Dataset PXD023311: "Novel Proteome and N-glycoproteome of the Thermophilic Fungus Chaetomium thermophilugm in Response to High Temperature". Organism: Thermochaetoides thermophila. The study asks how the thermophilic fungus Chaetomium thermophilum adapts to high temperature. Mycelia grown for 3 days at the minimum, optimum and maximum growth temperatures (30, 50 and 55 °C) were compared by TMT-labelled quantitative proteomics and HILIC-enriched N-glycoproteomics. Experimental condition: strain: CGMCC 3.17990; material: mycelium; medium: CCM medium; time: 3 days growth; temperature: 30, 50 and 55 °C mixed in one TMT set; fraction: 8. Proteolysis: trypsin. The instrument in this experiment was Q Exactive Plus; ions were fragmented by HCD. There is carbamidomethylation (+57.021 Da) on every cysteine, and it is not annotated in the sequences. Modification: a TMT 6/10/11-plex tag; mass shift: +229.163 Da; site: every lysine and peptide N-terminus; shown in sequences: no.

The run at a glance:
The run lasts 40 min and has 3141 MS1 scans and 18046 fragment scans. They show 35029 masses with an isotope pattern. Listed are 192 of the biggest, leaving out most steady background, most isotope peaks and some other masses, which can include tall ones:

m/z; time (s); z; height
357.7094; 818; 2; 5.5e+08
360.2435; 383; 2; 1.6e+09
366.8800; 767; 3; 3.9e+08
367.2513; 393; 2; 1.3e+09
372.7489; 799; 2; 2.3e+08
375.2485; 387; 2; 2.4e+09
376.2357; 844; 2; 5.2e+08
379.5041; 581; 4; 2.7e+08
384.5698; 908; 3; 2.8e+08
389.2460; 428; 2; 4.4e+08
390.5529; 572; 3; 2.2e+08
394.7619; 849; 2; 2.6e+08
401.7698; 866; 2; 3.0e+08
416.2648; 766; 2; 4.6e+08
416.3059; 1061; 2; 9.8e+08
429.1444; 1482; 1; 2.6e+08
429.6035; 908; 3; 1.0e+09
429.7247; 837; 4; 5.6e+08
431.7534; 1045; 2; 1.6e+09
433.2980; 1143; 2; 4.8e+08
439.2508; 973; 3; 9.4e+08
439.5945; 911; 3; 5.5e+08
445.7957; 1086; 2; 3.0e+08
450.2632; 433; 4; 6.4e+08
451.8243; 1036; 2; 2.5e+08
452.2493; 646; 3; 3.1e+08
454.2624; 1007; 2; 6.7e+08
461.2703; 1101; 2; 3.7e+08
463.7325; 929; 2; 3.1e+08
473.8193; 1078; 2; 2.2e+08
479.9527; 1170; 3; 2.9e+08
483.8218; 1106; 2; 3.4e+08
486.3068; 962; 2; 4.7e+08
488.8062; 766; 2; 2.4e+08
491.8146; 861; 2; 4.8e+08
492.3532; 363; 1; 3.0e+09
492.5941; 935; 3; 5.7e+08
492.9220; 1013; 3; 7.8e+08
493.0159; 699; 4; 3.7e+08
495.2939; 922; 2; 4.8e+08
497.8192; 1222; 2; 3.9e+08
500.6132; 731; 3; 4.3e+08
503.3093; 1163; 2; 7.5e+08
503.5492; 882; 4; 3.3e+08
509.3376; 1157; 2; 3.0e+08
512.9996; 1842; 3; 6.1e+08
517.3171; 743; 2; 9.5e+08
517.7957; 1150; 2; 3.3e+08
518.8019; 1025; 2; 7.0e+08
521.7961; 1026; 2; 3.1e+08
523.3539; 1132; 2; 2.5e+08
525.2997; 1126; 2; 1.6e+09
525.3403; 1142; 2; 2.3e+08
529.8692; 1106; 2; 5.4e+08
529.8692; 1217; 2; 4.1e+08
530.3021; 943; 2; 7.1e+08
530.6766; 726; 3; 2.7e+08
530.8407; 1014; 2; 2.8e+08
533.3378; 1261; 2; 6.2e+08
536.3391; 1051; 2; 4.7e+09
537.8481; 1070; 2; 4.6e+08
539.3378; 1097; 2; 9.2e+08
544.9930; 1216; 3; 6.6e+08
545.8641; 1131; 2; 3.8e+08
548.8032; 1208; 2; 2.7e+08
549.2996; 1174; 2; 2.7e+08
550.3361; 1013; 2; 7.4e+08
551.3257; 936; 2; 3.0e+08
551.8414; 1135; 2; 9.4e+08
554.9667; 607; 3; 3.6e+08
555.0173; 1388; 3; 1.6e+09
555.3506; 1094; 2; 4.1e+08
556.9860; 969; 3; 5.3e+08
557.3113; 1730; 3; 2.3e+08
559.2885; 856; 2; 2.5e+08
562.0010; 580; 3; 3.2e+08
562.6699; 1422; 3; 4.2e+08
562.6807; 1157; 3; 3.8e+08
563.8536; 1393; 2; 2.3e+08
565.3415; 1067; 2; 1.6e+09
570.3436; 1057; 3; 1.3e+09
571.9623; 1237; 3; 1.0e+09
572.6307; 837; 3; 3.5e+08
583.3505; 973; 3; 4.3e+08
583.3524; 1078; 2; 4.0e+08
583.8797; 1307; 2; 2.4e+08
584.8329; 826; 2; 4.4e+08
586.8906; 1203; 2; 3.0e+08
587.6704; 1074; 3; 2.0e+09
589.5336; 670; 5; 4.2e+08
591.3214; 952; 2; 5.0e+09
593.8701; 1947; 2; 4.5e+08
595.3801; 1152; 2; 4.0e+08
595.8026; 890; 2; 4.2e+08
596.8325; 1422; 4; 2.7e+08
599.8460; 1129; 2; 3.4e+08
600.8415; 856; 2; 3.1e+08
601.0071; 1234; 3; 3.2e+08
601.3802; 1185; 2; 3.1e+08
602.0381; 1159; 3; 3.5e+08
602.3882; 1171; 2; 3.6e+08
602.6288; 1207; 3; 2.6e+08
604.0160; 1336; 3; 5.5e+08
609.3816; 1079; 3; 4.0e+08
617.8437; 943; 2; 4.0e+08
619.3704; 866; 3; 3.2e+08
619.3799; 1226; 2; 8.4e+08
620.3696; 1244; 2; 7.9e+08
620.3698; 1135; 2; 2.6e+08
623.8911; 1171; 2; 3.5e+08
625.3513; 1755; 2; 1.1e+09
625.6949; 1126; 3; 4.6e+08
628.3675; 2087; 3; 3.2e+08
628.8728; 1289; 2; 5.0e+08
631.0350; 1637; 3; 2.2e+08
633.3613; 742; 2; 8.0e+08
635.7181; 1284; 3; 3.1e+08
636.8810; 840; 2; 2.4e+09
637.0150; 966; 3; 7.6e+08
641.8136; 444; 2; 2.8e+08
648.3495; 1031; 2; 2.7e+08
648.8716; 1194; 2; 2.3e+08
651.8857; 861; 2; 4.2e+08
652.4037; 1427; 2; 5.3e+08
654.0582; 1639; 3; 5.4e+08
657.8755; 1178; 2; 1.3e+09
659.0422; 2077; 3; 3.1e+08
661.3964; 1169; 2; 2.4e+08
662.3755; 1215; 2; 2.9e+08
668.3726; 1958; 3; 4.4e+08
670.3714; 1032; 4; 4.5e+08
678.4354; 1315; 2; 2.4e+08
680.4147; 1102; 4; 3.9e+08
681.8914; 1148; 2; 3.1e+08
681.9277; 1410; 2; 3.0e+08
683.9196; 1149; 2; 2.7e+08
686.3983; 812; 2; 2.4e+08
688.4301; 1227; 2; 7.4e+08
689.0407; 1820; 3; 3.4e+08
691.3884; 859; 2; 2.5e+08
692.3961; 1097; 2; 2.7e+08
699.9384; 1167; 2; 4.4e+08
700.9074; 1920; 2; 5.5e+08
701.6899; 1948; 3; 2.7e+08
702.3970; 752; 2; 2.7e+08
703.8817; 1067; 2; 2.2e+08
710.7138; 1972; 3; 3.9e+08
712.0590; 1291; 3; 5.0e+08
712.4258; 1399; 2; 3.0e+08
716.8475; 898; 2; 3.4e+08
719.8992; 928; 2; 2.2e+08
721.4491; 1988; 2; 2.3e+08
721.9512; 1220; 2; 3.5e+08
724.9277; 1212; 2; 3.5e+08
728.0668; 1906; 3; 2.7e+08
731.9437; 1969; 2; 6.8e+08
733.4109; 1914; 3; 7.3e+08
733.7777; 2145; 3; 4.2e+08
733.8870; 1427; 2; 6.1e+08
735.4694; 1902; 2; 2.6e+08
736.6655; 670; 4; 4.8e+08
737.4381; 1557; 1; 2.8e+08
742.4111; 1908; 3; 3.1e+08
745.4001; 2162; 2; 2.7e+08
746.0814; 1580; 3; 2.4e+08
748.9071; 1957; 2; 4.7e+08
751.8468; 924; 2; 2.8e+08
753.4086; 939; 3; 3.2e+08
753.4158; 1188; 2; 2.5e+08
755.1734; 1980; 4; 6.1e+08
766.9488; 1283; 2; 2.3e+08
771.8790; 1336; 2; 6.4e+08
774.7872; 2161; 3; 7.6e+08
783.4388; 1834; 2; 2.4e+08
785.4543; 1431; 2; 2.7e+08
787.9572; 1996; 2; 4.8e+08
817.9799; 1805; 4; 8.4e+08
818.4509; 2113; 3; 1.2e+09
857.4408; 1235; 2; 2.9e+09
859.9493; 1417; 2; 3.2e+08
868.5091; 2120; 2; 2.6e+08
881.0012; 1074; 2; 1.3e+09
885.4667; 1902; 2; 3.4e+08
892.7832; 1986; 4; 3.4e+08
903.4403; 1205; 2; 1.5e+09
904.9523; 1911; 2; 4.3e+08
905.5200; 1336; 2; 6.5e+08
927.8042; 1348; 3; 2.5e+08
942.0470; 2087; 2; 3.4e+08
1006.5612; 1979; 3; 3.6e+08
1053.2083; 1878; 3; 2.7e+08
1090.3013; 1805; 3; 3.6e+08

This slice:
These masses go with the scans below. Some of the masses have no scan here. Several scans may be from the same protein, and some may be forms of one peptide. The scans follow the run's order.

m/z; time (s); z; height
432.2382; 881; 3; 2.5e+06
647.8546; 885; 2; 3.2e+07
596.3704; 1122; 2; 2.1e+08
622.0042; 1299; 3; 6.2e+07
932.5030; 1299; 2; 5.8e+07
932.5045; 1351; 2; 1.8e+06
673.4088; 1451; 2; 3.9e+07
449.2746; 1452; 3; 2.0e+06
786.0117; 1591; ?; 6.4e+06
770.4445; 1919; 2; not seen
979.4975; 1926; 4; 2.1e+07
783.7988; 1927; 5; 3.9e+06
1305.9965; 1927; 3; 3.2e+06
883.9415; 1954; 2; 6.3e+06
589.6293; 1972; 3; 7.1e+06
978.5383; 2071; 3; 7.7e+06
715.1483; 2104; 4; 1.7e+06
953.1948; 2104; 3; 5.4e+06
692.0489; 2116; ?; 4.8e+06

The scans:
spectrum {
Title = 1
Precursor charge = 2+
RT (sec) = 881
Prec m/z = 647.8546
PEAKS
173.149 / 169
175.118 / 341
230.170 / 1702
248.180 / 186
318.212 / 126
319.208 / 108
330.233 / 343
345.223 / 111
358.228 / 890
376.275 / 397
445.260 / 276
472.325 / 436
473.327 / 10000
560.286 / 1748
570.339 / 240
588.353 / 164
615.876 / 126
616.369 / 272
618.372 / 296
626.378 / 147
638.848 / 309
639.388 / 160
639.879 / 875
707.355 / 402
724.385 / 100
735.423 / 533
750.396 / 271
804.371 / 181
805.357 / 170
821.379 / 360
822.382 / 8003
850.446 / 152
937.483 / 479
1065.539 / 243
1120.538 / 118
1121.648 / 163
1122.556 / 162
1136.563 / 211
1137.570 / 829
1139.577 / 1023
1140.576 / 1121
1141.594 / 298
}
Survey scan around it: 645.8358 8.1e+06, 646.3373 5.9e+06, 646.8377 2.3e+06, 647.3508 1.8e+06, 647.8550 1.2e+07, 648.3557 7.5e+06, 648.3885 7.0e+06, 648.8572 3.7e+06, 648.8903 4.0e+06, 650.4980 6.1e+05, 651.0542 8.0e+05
Annotation:
376.275: y1
473.327: y2
588.353: y3
735.423: y4
850.446: y5
937.483: y6
358.228: b1
445.260: b2
560.286: b3
707.355: b4
822.382: b5
570.339: y3-H2O
804.371: b5-H2O
805.357: b5-NH3
330.233: a1
638.848: p-H2O(2+)
230.170: intact tag
Possible peptides:
  QSDFDPK	0.99

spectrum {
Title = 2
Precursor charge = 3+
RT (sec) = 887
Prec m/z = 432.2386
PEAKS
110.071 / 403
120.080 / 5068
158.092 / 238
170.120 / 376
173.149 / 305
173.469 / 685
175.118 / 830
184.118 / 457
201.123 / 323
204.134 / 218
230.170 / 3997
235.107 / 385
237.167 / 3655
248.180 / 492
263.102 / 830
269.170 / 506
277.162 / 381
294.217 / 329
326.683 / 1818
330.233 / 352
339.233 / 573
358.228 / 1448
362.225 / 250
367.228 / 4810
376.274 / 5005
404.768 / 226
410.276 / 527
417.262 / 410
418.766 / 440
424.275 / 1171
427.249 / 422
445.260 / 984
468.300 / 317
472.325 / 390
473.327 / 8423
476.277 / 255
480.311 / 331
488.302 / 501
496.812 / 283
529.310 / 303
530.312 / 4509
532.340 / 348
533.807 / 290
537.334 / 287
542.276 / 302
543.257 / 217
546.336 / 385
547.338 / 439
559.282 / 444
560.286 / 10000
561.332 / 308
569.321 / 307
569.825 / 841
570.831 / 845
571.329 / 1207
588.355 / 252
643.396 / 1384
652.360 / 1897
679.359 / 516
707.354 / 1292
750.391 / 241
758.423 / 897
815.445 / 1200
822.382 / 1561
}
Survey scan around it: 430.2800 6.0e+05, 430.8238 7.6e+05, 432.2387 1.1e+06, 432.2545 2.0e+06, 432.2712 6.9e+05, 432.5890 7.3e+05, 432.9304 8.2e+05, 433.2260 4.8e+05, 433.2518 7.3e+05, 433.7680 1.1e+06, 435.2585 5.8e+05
The same neutral mass as scan 1, in a different charge state and at about the same time. Recurring here: that scan's b1, b2, b3, b4, b5, y1, y2 and y3.
Annotation:
376.274: y1
473.327: y2
237.167: y2(2+)
588.355: y3
358.228: b1
445.260: b2
560.286: b3
707.354: b4
822.382: b5
571.329: y3-NH3
427.249: b2-H2O
542.276: b3-H2O
543.257: b3-NH3
330.233: a1
417.262: a2
679.359: a4
235.107: internal DF-CO
263.102: internal DF
120.080: immonium F
230.170: intact tag
Possible peptides:
  QSDFDPK	0.99

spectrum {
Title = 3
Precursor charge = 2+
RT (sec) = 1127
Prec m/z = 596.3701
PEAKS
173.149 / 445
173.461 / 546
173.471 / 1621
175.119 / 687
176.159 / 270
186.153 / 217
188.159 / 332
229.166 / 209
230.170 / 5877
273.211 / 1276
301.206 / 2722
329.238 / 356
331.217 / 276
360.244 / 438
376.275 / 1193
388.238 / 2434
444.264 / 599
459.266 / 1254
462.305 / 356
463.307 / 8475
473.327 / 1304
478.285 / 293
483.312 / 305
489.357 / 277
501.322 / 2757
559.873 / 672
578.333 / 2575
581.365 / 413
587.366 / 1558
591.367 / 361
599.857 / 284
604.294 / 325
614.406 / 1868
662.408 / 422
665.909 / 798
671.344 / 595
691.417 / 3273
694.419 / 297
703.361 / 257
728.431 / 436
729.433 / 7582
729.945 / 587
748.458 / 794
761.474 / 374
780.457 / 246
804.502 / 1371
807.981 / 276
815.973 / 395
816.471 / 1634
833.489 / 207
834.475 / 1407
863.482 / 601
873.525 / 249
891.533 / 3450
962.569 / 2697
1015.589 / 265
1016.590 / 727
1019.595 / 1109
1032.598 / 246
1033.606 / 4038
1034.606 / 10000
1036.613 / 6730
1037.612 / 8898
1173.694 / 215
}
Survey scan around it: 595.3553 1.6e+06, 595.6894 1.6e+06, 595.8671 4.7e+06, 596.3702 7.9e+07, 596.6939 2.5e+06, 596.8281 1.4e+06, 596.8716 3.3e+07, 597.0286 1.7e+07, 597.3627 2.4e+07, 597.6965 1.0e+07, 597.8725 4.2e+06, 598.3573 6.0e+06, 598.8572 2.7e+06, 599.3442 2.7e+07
Annotation:
376.275: y1
463.307: y2
578.333: y3
691.417: y4
804.502: y5
891.533: y6
301.206: b1
388.238: b2
501.322: b3
614.406: b4
729.433: b5
816.471: b6
873.525: y6-H2O
483.312: b3-H2O
273.211: a1
360.244: a2
473.327: a3
587.366: p-H2O(2+)
230.170: intact tag
Possible peptides:
  ASILDSK	0.99

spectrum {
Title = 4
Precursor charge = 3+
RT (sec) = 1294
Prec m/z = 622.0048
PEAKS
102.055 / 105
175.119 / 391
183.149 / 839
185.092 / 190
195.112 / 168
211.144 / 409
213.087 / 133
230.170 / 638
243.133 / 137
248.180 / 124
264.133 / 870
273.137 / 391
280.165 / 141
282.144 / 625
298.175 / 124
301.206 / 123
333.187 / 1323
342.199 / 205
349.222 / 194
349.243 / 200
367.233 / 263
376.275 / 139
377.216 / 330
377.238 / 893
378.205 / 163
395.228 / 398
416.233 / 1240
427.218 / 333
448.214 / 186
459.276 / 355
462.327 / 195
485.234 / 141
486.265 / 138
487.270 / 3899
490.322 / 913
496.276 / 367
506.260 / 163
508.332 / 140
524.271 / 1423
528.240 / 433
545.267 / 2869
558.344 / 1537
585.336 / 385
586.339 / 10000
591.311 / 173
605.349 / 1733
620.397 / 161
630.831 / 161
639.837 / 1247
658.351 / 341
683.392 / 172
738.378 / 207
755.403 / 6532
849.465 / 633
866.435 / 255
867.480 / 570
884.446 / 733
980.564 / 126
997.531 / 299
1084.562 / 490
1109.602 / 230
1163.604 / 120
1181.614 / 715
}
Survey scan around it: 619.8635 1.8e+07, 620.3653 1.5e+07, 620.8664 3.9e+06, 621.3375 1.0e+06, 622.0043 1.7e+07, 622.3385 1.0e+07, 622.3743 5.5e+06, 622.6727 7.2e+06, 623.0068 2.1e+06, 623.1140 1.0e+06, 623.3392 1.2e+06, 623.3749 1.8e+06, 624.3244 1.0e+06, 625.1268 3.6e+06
Annotation:
175.119: y1
333.187: y3
448.214: y4
545.267: y5
273.137: y5(2+)
658.351: y6
755.403: y7
378.205: y7(2+)
884.446: y8
997.531: y9
1084.562: y10
1181.614: y11
591.311: y11(2+)
639.837: y12(2+)
301.206: b1
416.233: b2
487.270: b3
586.339: b4
683.392: b5
867.480: b7
980.564: b8
1109.602: b9
528.240: y5-NH3
264.133: y5-H2O(2+)
738.378: y7-NH3
866.435: y8-H2O
1163.604: y11-H2O
630.831: y12-H2O(2+)
849.465: b7-H2O
459.276: a3
558.344: a4
183.149: internal PL-CO
185.092: internal PS
195.112: internal PP
211.144: internal PL
213.087: internal PD
243.133: internal LE
280.165: internal PSL-H2O
282.144: internal PPS
298.175: internal PSL
395.228: internal PPSL
427.218: internal PSLE
524.271: internal PPSLE
102.055: immonium E
230.170: intact tag
Possible peptides:
  ADAVPPSLEPLPDSAR	0.99

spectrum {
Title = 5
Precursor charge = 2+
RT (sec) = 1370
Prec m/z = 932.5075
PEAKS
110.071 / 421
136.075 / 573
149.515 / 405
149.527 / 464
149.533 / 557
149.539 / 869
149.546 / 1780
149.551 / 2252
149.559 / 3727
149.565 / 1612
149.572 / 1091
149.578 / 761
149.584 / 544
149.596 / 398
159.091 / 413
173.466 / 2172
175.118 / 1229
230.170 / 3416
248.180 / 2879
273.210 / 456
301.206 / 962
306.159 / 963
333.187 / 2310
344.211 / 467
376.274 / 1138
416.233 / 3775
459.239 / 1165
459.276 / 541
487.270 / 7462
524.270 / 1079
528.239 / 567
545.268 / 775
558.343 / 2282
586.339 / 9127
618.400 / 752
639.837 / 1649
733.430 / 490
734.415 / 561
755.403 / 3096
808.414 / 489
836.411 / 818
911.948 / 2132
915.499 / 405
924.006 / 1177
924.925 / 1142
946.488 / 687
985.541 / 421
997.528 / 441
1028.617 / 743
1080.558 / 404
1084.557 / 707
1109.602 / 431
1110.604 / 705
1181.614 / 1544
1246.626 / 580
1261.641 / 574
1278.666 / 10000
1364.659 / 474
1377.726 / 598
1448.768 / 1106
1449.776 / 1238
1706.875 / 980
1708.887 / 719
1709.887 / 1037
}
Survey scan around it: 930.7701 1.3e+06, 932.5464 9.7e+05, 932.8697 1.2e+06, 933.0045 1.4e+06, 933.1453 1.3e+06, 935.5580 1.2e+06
Same neutral mass as scan 4, in a different charge state. The peaks in common include that scan's y1, y3, y5, y7, y9, y10, y11 and y12(2+).
Annotation:
175.118: y1
333.187: y3
545.268: y5
755.403: y7
997.528: y9
1084.557: y10
1181.614: y11
1278.666: y12
639.837: y12(2+)
1377.726: y13
1448.768: y14
301.206: b1
416.233: b2
487.270: b3
586.339: b4
1109.602: b9
528.239: y5-NH3
1261.641: y12-NH3
273.210: a1
459.276: a3
558.343: a4
524.270: internal PPSLE
230.170: intact tag
1449.776: y14 M+1
Possible peptides:
  ADAVPPSLEPLPDSAR	0.90

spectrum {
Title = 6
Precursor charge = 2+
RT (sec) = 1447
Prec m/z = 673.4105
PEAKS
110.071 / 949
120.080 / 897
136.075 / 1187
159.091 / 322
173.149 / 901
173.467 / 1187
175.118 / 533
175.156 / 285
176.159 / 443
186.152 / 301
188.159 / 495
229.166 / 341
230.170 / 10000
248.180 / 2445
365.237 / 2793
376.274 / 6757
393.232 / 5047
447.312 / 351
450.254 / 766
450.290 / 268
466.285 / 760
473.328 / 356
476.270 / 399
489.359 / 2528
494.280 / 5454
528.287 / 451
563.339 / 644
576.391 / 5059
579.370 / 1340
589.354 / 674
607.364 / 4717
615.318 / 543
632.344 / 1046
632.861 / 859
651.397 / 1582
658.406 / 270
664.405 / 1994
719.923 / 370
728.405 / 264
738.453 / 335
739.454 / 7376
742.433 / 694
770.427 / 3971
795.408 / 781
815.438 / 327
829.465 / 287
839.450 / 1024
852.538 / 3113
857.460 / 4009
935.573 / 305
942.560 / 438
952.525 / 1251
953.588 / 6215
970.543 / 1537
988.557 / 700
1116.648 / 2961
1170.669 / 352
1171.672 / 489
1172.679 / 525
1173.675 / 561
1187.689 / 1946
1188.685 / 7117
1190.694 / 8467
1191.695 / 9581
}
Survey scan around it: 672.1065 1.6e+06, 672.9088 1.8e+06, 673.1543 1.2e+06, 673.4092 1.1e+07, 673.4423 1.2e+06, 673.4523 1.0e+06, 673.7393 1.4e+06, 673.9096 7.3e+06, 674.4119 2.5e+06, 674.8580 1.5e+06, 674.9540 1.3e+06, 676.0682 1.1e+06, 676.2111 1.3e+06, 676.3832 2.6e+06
Annotation:
376.274: y1
489.359: y2
576.391: y3
739.454: y4
852.538: y5
953.588: y6
393.232: b1
494.280: b2
607.364: b3
770.427: b4
857.460: b5
970.543: b6
935.573: y6-H2O
476.270: b2-H2O
589.354: b3-H2O
839.450: b5-H2O
952.525: b6-H2O
365.237: a1
466.285: a2
579.370: a3
742.433: a4
829.465: a5
664.405: p-H2O(2+)
136.075: immonium Y
230.170: intact tag
Possible peptides:
  YTIYSIK	0.99

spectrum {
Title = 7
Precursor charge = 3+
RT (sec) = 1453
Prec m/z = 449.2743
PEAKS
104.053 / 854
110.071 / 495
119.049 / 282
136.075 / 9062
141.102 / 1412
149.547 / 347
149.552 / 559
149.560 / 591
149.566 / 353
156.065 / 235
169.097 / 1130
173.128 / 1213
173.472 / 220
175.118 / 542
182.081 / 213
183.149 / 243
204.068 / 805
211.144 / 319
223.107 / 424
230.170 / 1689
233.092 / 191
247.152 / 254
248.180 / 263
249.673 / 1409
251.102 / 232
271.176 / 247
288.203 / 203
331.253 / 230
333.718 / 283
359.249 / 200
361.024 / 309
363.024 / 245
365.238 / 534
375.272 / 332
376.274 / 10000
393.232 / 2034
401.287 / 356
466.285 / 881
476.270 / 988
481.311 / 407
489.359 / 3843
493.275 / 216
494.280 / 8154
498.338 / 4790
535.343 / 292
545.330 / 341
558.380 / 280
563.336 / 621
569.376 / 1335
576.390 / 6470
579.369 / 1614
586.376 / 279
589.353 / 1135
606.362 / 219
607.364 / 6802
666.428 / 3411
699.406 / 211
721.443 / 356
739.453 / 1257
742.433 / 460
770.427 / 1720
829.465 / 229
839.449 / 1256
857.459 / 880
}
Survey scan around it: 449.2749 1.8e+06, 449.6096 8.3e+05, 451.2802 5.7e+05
The same neutral mass as scan 6, at another charge and at about the same time. Shared peaks include that scan's b2, b3, b4, b5, y1, y2, y3 and y4.
Annotation:
376.274: y1
489.359: y2
576.390: y3
739.453: y4
393.232: b1
494.280: b2
607.364: b3
770.427: b4
857.459: b5
359.249: y1-NH3
558.380: y3-H2O
721.443: y4-H2O
476.270: b2-H2O
589.353: b3-H2O
839.449: b5-H2O
365.238: a1
466.285: a2
579.369: a3
742.433: a4
829.465: a5
223.107: internal YS-CO
233.092: internal YS-H2O
251.102: internal YS
136.075: immonium Y
230.170: intact tag
Possible peptides:
  YTIYSIK	0.99

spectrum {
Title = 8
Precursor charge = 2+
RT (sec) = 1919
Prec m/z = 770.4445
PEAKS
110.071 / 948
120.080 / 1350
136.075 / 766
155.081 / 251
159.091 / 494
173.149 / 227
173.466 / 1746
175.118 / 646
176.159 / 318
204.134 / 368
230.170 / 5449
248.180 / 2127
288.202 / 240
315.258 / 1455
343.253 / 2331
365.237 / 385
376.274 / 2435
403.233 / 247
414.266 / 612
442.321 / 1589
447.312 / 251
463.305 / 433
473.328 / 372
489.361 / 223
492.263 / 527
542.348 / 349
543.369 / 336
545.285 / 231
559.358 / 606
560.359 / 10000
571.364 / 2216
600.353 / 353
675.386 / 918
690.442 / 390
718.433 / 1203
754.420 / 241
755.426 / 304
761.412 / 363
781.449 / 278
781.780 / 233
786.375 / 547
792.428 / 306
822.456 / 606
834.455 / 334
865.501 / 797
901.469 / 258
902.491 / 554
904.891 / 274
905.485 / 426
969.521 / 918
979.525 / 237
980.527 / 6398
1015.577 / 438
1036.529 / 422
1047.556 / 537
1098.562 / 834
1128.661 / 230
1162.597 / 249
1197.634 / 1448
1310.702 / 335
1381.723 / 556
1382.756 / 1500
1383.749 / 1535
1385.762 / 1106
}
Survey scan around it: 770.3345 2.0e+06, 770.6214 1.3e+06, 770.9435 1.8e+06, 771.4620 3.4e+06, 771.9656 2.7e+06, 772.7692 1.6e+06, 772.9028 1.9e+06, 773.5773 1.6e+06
Annotation:
376.274: y1
463.305: y2
560.359: y3
675.386: y4
822.456: y5
969.521: y6
1098.562: y7
1197.634: y8
343.253: b1
442.321: b2
571.364: b3
718.433: b4
865.501: b5
980.527: b6
542.348: y3-H2O
315.258: a1
543.369: a3
690.442: a4
120.080: immonium F
230.170: intact tag
Possible peptides:
  IVEFFDPSK	0.99

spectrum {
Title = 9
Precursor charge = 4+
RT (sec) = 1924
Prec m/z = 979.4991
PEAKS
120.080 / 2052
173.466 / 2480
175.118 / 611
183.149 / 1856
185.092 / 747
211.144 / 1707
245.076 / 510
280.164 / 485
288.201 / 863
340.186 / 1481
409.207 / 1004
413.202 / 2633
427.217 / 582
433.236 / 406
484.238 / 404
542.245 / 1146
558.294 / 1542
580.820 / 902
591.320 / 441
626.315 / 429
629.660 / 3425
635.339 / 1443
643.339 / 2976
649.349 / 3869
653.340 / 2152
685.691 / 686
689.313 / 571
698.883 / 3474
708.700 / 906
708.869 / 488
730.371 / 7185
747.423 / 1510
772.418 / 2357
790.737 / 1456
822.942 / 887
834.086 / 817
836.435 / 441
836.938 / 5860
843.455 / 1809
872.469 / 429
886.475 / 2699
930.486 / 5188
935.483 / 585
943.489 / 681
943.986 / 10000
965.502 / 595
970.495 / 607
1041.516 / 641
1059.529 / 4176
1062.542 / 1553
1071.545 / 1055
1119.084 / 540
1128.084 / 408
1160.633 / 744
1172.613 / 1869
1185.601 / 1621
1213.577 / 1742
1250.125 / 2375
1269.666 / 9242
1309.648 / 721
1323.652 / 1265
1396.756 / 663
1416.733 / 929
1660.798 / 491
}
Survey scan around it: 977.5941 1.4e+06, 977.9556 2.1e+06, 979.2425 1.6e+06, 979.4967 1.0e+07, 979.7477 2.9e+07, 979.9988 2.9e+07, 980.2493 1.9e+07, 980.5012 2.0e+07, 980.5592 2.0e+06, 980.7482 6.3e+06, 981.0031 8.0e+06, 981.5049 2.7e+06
Annotation:
175.118: y1
288.201: y2
643.339: y5
730.371: y6
843.455: y7
930.486: y8
1059.529: y9
1172.613: y10
1269.666: y11
635.339: y11(2+)
1416.733: y12
708.869: y12(2+)
1660.798: y14
1309.648: y23(2+)
1160.633: b5
580.820: b5(2+)
649.349: b6(2+)
433.236: b6(3+)
1396.756: b7
698.883: b7(2+)
772.418: b8(2+)
836.938: b9(2+)
558.294: b9(3+)
886.475: b10(2+)
591.320: b10(3+)
943.986: b11(2+)
629.660: b11(3+)
653.340: b12(3+)
685.691: b13(3+)
1071.545: b14(2+)
1128.084: b15(2+)
1185.601: b16(2+)
790.737: b16(3+)
1250.125: b17(2+)
1323.652: b18(2+)
1062.542: b23(3+)
626.315: y5-NH3
1041.516: y9-H2O
970.495: b12-H2O(2+)
1119.084: b15-H2O(2+)
183.149: internal PL-CO
185.092: internal PS
211.144: internal PL
245.076: internal DE
340.186: internal PLE
413.202: internal PSID
427.217: internal PLES
542.245: internal PSIDE
689.313: internal PSIDEF
120.080: immonium F
Possible peptides:
  KWEEEHVFEVDAPSIDEFPLESISPEELR	0.99

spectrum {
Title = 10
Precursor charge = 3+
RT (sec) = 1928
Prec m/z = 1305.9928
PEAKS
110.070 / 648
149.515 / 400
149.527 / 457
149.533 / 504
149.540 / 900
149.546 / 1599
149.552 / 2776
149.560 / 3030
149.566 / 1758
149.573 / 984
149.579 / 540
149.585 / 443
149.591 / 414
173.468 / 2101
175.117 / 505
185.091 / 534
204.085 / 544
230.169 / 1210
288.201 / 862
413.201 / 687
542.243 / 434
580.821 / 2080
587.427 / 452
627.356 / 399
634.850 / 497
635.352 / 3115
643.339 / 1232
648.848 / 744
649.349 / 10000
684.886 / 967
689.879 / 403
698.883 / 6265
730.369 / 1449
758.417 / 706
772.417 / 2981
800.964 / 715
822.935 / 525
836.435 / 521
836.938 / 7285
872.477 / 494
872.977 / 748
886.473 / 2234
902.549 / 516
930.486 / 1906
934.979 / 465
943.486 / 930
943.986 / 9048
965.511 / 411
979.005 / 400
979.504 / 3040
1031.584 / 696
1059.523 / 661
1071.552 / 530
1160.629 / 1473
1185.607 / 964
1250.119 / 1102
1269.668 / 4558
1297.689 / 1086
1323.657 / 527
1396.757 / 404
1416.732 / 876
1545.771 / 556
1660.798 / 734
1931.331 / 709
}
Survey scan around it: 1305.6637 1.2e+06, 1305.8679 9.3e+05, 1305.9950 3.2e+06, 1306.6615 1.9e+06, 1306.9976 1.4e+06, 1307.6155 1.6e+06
Annotation:
175.117: y1
288.201: y2
643.339: y5
730.369: y6
930.486: y8
1059.523: y9
1269.668: y11
1416.732: y12
1545.771: y13
1660.798: y14
587.427: b1
902.549: b3
1031.584: b4
1160.629: b5
580.821: b5(2+)
1297.689: b6
649.349: b6(2+)
1396.757: b7
698.883: b7(2+)
772.417: b8(2+)
836.938: b9(2+)
886.473: b10(2+)
943.986: b11(2+)
979.504: b12(2+)
1071.552: b14(2+)
1185.607: b16(2+)
1250.119: b17(2+)
1323.657: b18(2+)
689.879: b7-H2O(2+)
934.979: b11-H2O(2+)
185.091: internal PS
413.201: internal PSID
542.243: internal PSIDE
110.070: immonium H
230.169: intact tag
Possible peptides:
  KWEEEHVFEVDAPSIDEFPLESISPEELR with an M+1 precursor	0.99

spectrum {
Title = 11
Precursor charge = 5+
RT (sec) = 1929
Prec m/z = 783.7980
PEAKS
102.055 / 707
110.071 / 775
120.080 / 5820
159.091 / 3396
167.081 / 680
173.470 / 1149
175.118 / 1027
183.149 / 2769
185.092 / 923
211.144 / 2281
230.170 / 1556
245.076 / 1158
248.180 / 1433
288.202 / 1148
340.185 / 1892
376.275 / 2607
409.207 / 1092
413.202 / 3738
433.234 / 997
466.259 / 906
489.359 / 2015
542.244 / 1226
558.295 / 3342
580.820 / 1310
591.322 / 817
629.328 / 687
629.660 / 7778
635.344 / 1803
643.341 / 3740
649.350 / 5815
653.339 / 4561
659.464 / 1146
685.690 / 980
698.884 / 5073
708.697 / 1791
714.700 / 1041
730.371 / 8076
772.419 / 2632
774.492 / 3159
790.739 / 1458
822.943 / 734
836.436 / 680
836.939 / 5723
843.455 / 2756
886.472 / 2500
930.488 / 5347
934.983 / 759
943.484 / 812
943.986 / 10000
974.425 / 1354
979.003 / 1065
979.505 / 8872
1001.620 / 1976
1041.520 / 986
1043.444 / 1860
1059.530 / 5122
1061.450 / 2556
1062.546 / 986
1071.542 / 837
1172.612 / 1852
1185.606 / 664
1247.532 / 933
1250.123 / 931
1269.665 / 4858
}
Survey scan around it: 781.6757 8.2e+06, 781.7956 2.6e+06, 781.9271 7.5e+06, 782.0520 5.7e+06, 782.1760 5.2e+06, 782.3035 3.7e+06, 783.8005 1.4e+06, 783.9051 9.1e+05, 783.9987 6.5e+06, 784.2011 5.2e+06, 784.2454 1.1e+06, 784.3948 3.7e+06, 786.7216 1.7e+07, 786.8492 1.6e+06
The same neutral mass as scan 9, in a different charge state and at about the same time. The peaks in common include that scan's y2, y5, y6, y7, y8, y9, y10 and y11.
Annotation:
175.118: y1
288.202: y2
643.341: y5
730.371: y6
843.455: y7
930.488: y8
1059.530: y9
1172.612: y10
1269.665: y11
580.820: b5(2+)
649.350: b6(2+)
433.234: b6(3+)
698.884: b7(2+)
466.259: b7(3+)
772.419: b8(2+)
836.939: b9(2+)
558.295: b9(3+)
886.472: b10(2+)
591.322: b10(3+)
943.986: b11(2+)
629.660: b11(3+)
979.505: b12(2+)
653.339: b12(3+)
685.690: b13(3+)
1071.542: b14(2+)
714.700: b14(3+)
1185.606: b16(2+)
790.739: b16(3+)
1250.123: b17(2+)
1062.546: b23(3+)
1041.520: y9-H2O
934.983: b11-H2O(2+)
167.081: internal PS-H2O
183.149: internal PL-CO
185.092: internal PS
211.144: internal PL
245.076: internal DE
340.185: internal PLE
413.202: internal PSID
542.244: internal PSIDE
102.055: immonium E
110.071: immonium H
120.080: immonium F
159.091: immonium W
230.170: intact tag
Possible peptides:
  KWEEEHVFEVDAPSIDEFPLESISPEELR	0.99

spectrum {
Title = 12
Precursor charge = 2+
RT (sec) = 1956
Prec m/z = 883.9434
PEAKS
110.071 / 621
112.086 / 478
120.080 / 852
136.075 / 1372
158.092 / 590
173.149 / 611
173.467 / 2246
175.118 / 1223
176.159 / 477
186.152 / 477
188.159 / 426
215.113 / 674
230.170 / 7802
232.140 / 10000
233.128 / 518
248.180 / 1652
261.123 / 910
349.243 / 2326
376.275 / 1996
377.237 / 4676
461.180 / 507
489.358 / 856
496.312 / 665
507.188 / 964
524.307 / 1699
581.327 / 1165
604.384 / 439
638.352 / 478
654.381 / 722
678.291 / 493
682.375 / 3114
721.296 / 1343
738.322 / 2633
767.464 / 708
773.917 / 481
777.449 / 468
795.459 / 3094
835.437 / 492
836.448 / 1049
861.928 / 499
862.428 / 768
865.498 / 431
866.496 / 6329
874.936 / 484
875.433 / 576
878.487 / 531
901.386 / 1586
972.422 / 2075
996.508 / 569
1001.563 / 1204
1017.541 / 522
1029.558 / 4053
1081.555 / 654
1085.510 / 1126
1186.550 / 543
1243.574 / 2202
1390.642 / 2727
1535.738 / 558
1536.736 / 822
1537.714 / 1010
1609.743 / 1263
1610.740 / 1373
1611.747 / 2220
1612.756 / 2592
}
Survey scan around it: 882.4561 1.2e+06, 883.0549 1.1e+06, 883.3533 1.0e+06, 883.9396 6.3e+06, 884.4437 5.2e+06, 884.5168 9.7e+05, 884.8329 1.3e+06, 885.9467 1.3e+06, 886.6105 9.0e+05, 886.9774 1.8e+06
Annotation:
175.118: y1
232.140: y2
738.322: y6
901.386: y7
972.422: y8
1085.510: y9
1186.550: y10
1243.574: y11
1390.642: y12
377.237: b1
524.307: b2
581.327: b3
682.375: b4
795.459: b5
866.496: b6
1029.558: b7
1535.738: b11
158.092: y1-NH3
215.113: y2-NH3
461.180: y4-NH3
721.296: y6-NH3
777.449: b5-H2O
349.243: a1
496.312: a2
654.381: a4
767.464: a5
1001.563: a7
874.936: p-H2O(2+)
875.433: p-NH3(2+)
233.128: internal YP-CO
261.123: internal YP
507.188: internal PYMN(+0.98)
112.086: immonium R-NH3
120.080: immonium F
136.075: immonium Y
230.170: intact tag
1536.736: b11 M+1
Possible peptides:
  FFGTIAYPYMN(+0.98)GR	0.99

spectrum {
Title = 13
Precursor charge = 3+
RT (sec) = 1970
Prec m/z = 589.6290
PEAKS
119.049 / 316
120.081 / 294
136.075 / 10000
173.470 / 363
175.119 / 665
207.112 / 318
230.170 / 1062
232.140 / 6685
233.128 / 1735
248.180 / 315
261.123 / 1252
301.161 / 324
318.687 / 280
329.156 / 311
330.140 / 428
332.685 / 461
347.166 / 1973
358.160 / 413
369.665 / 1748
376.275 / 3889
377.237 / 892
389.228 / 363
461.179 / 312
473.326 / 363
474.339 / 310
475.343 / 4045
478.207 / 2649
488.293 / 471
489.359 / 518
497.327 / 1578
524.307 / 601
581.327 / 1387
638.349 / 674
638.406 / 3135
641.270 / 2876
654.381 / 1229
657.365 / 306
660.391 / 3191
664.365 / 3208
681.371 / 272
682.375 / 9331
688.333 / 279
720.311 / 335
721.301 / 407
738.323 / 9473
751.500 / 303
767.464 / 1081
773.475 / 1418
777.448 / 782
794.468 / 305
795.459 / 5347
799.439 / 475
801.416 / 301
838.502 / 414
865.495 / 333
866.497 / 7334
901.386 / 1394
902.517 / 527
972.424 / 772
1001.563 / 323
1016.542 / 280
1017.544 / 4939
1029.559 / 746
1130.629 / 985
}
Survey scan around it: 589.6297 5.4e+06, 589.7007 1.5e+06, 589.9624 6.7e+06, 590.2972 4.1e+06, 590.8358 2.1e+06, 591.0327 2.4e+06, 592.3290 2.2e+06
Same neutral mass as scan 12, in a different charge state and at about the same time. The peaks in common include that scan's b5, b6, b7, y1, y2, y6, y7 and y8.
Annotation:
175.119: y1
232.140: y2
347.166: y3
478.207: y4
641.270: y5
738.323: y6
369.665: y6(2+)
901.386: y7
972.424: y8
377.237: b1
524.307: b2
581.327: b3
682.375: b4
795.459: b5
866.497: b6
1029.559: b7
329.156: y3-H2O
330.140: y3-NH3
461.179: y4-NH3
721.301: y6-NH3
664.365: b4-H2O
777.448: b5-H2O
654.381: a4
767.464: a5
838.502: a6
1001.563: a7
233.128: internal YP-CO
261.123: internal YP
120.081: immonium F
136.075: immonium Y
230.170: intact tag
Possible peptides:
  FFGTIAYPYMN(+0.98)GR	0.98

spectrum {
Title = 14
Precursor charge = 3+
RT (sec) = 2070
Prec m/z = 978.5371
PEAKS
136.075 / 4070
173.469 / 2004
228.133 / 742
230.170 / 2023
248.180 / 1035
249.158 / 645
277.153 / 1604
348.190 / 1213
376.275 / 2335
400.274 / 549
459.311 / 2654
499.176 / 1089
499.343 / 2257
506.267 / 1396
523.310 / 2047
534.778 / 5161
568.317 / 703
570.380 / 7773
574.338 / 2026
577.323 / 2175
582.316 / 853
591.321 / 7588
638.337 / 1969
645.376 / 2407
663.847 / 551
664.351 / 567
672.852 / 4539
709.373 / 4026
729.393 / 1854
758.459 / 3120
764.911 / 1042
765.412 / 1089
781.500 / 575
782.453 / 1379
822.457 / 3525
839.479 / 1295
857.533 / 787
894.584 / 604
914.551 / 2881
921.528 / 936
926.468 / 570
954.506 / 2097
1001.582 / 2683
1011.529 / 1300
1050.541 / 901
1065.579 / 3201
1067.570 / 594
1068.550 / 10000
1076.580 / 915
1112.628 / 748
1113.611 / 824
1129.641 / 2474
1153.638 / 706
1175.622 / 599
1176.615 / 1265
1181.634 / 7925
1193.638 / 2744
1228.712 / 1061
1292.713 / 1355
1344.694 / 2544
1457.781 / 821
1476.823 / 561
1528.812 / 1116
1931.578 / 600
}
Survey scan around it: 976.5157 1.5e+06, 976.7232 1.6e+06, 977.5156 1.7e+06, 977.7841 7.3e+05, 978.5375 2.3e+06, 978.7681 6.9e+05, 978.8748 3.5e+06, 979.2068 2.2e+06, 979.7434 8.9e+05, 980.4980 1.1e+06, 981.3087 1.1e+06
Annotation:
376.275: y1
523.310: y2
638.337: y3
709.373: y4
822.457: y5
921.528: y6
1065.579: y8
1193.638: y9
1292.713: y10
1476.823: y12
1076.580: y19(2+)
400.274: b2
499.343: b3
570.380: b4
782.453: b6
839.479: b7
954.506: b8
1011.529: b9
1068.550: b10
1181.634: b11
1344.694: b12
1457.781: b13
1528.812: b14
459.311: y2-CH4SO
574.338: y3-CH4SO
645.376: y4-CH4SO
758.459: y5-CH4SO
857.533: y6-CH4SO
914.551: y7-CH4SO
1001.582: y8-CH4SO
1129.641: y9-CH4SO
1175.622: y9-H2O
1176.615: y9-NH3
1228.712: y10-CH4SO
1067.570: y19-H2O(2+)
1050.541: b10-H2O
1153.638: a11
228.133: internal VQ
249.158: internal IY-CO
277.153: internal IY
348.190: internal YLA
499.176: internal PDGN(+0.98)GG
136.075: immonium Y
230.170: intact tag
Possible peptides:
  VAVAPDGN(+0.98)GGIYLALVQSGVLADM(+15.99)K	0.99

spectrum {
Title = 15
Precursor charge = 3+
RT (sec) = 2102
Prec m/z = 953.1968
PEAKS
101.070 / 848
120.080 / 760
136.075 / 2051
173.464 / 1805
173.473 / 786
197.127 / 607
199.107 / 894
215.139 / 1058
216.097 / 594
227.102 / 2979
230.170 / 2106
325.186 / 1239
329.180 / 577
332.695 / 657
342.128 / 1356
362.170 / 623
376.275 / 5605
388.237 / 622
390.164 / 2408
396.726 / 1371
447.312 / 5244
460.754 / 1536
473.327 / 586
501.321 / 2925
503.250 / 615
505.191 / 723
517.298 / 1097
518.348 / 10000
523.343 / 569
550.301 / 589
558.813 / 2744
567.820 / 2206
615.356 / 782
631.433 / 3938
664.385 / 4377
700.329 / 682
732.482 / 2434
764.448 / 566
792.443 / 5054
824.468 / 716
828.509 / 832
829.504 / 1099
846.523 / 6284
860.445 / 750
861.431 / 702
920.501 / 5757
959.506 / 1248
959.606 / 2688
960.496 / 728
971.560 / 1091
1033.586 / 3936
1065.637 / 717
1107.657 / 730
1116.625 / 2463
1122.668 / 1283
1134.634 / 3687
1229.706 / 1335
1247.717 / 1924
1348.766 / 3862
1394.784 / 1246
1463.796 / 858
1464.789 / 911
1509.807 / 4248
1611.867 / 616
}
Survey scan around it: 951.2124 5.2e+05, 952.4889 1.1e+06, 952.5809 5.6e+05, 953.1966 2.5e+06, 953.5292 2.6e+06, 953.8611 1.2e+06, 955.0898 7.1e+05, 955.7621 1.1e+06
Annotation:
376.275: y1
447.312: y2
518.348: y3
631.433: y4
732.482: y5
846.523: y6
959.606: y7
1122.668: y8
1348.766: y10
1463.796: y11
388.237: b2
501.321: b3
664.385: b4
792.443: b5
920.501: b6
1033.586: b7
1134.634: b8
1247.717: b9
1394.784: b10
1509.807: b11
828.509: y6-H2O
829.504: y6-NH3
1116.625: b8-H2O
1229.706: b9-H2O
473.327: a3
764.448: a5
197.127: internal LT-H2O
199.107: internal PE-CO
215.139: internal LT
216.097: internal NT
227.102: internal PE
329.180: internal INT
342.128: internal DPE
390.164: internal PEY
503.250: internal PEYI
505.191: internal DPEY
101.070: immonium Q
120.080: immonium F
136.075: immonium Y
230.170: intact tag
1464.789: y11 M+1
Possible peptides:
  ASLYQQLTLFDPEYINTIAAK	0.99

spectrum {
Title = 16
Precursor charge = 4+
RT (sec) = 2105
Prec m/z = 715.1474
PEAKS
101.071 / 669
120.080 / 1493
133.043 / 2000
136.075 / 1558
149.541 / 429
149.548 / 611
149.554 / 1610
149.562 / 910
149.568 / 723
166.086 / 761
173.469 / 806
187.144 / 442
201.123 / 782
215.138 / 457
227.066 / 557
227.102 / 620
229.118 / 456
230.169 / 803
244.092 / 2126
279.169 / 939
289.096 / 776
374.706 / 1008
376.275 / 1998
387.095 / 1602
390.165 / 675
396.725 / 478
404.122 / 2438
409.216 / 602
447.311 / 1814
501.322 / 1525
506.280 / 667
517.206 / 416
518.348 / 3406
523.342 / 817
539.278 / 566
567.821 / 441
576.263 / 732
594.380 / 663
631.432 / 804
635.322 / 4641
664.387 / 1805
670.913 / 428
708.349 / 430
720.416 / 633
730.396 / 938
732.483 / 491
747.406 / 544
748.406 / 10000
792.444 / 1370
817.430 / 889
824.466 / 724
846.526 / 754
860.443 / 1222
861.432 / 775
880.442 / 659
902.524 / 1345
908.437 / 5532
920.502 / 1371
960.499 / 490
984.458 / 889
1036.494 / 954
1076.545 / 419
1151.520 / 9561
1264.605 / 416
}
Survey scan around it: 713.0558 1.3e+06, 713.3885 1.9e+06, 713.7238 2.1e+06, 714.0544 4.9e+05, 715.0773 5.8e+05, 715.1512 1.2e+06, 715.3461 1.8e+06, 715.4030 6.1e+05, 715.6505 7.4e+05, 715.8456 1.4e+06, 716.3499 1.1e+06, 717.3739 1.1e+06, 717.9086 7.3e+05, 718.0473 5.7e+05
The same neutral mass as scan 15, at another charge and at about the same time. The peaks in common include scan 15's b5, b6, y1, y2, y3, y4, y5 and y6.
Annotation:
376.275: y1
447.311: y2
518.348: y3
631.432: y4
732.483: y5
846.526: y6
501.322: b3
664.387: b4
792.444: b5
920.502: b6
390.165: internal PEY
101.071: immonium Q
120.080: immonium F
136.075: immonium Y
230.169: intact tag
Possible peptides:
  ASLYQQLTLFDPEYINTIAAK	0.99

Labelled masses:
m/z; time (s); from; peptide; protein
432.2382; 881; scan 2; QSDFDPK; leucine--tRNA ligase (G0S1Z5)
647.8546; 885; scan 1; QSDFDPK; leucine--tRNA ligase (G0S1Z5)
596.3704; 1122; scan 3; ASILDSK; UDP-N-acetylglucosamine diphosphorylase (G0SCW5)
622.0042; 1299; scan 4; ADAVPPSLEPLPDSAR; UDP-N-acetylglucosamine diphosphorylase (G0SCW5)
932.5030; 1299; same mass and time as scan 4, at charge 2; ADAVPPSLEPLPDSAR; UDP-N-acetylglucosamine diphosphorylase (G0SCW5)
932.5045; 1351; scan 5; ADAVPPSLEPLPDSAR; UDP-N-acetylglucosamine diphosphorylase (G0SCW5)
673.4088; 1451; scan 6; YTIYSIK; leucine--tRNA ligase (G0S1Z5)
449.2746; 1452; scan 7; YTIYSIK; leucine--tRNA ligase (G0S1Z5)
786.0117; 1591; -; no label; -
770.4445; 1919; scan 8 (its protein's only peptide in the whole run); IVEFFDPSK; Ribosomal protein (G0S6G0) (rests on one peptide)
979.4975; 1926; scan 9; KWEEEHVFEVDAPSIDEFPLESISPEELR; leucine--tRNA ligase (G0S1Z5)
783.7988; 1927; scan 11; KWEEEHVFEVDAPSIDEFPLESISPEELR; leucine--tRNA ligase (G0S1Z5)
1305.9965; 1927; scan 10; KWEEEHVFEVDAPSIDEFPLESISPEELR with an M+1 precursor; leucine--tRNA ligase (G0S1Z5)
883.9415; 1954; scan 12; FFGTIAYPYMN(+0.98)GR; leucine--tRNA ligase (G0S1Z5)
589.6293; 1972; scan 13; FFGTIAYPYMN(+0.98)GR; leucine--tRNA ligase (G0S1Z5)
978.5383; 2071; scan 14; VAVAPDGN(+0.98)GGIYLALVQSGVLADM(+15.99)K; UDP-N-acetylglucosamine diphosphorylase (G0SCW5)
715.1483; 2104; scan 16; ASLYQQLTLFDPEYINTIAAK; UDP-N-acetylglucosamine diphosphorylase (G0SCW5)
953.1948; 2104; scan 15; ASLYQQLTLFDPEYINTIAAK; UDP-N-acetylglucosamine diphosphorylase (G0SCW5)
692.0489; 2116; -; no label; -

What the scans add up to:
- Scans 1, 2, 6, 7, 9, 10, 11, 12 and 13: 4 peptides of leucine--tRNA ligase (CTHT_0015400, G0S1Z5, Chaetomium thermophilum). These scans cover residues 40-68, 74-86, 268-274 and 965-971 of its 1121 residues.
- Scans 3, 4, 5, 14, 15 and 16: 4 peptides of UDP-N-acetylglucosamine diphosphorylase (CTHT_0058610, G0SCW5, Chaetomium thermophilum). These scans cover residues 42-62, 69-91 and 224-248 of its 486 residues.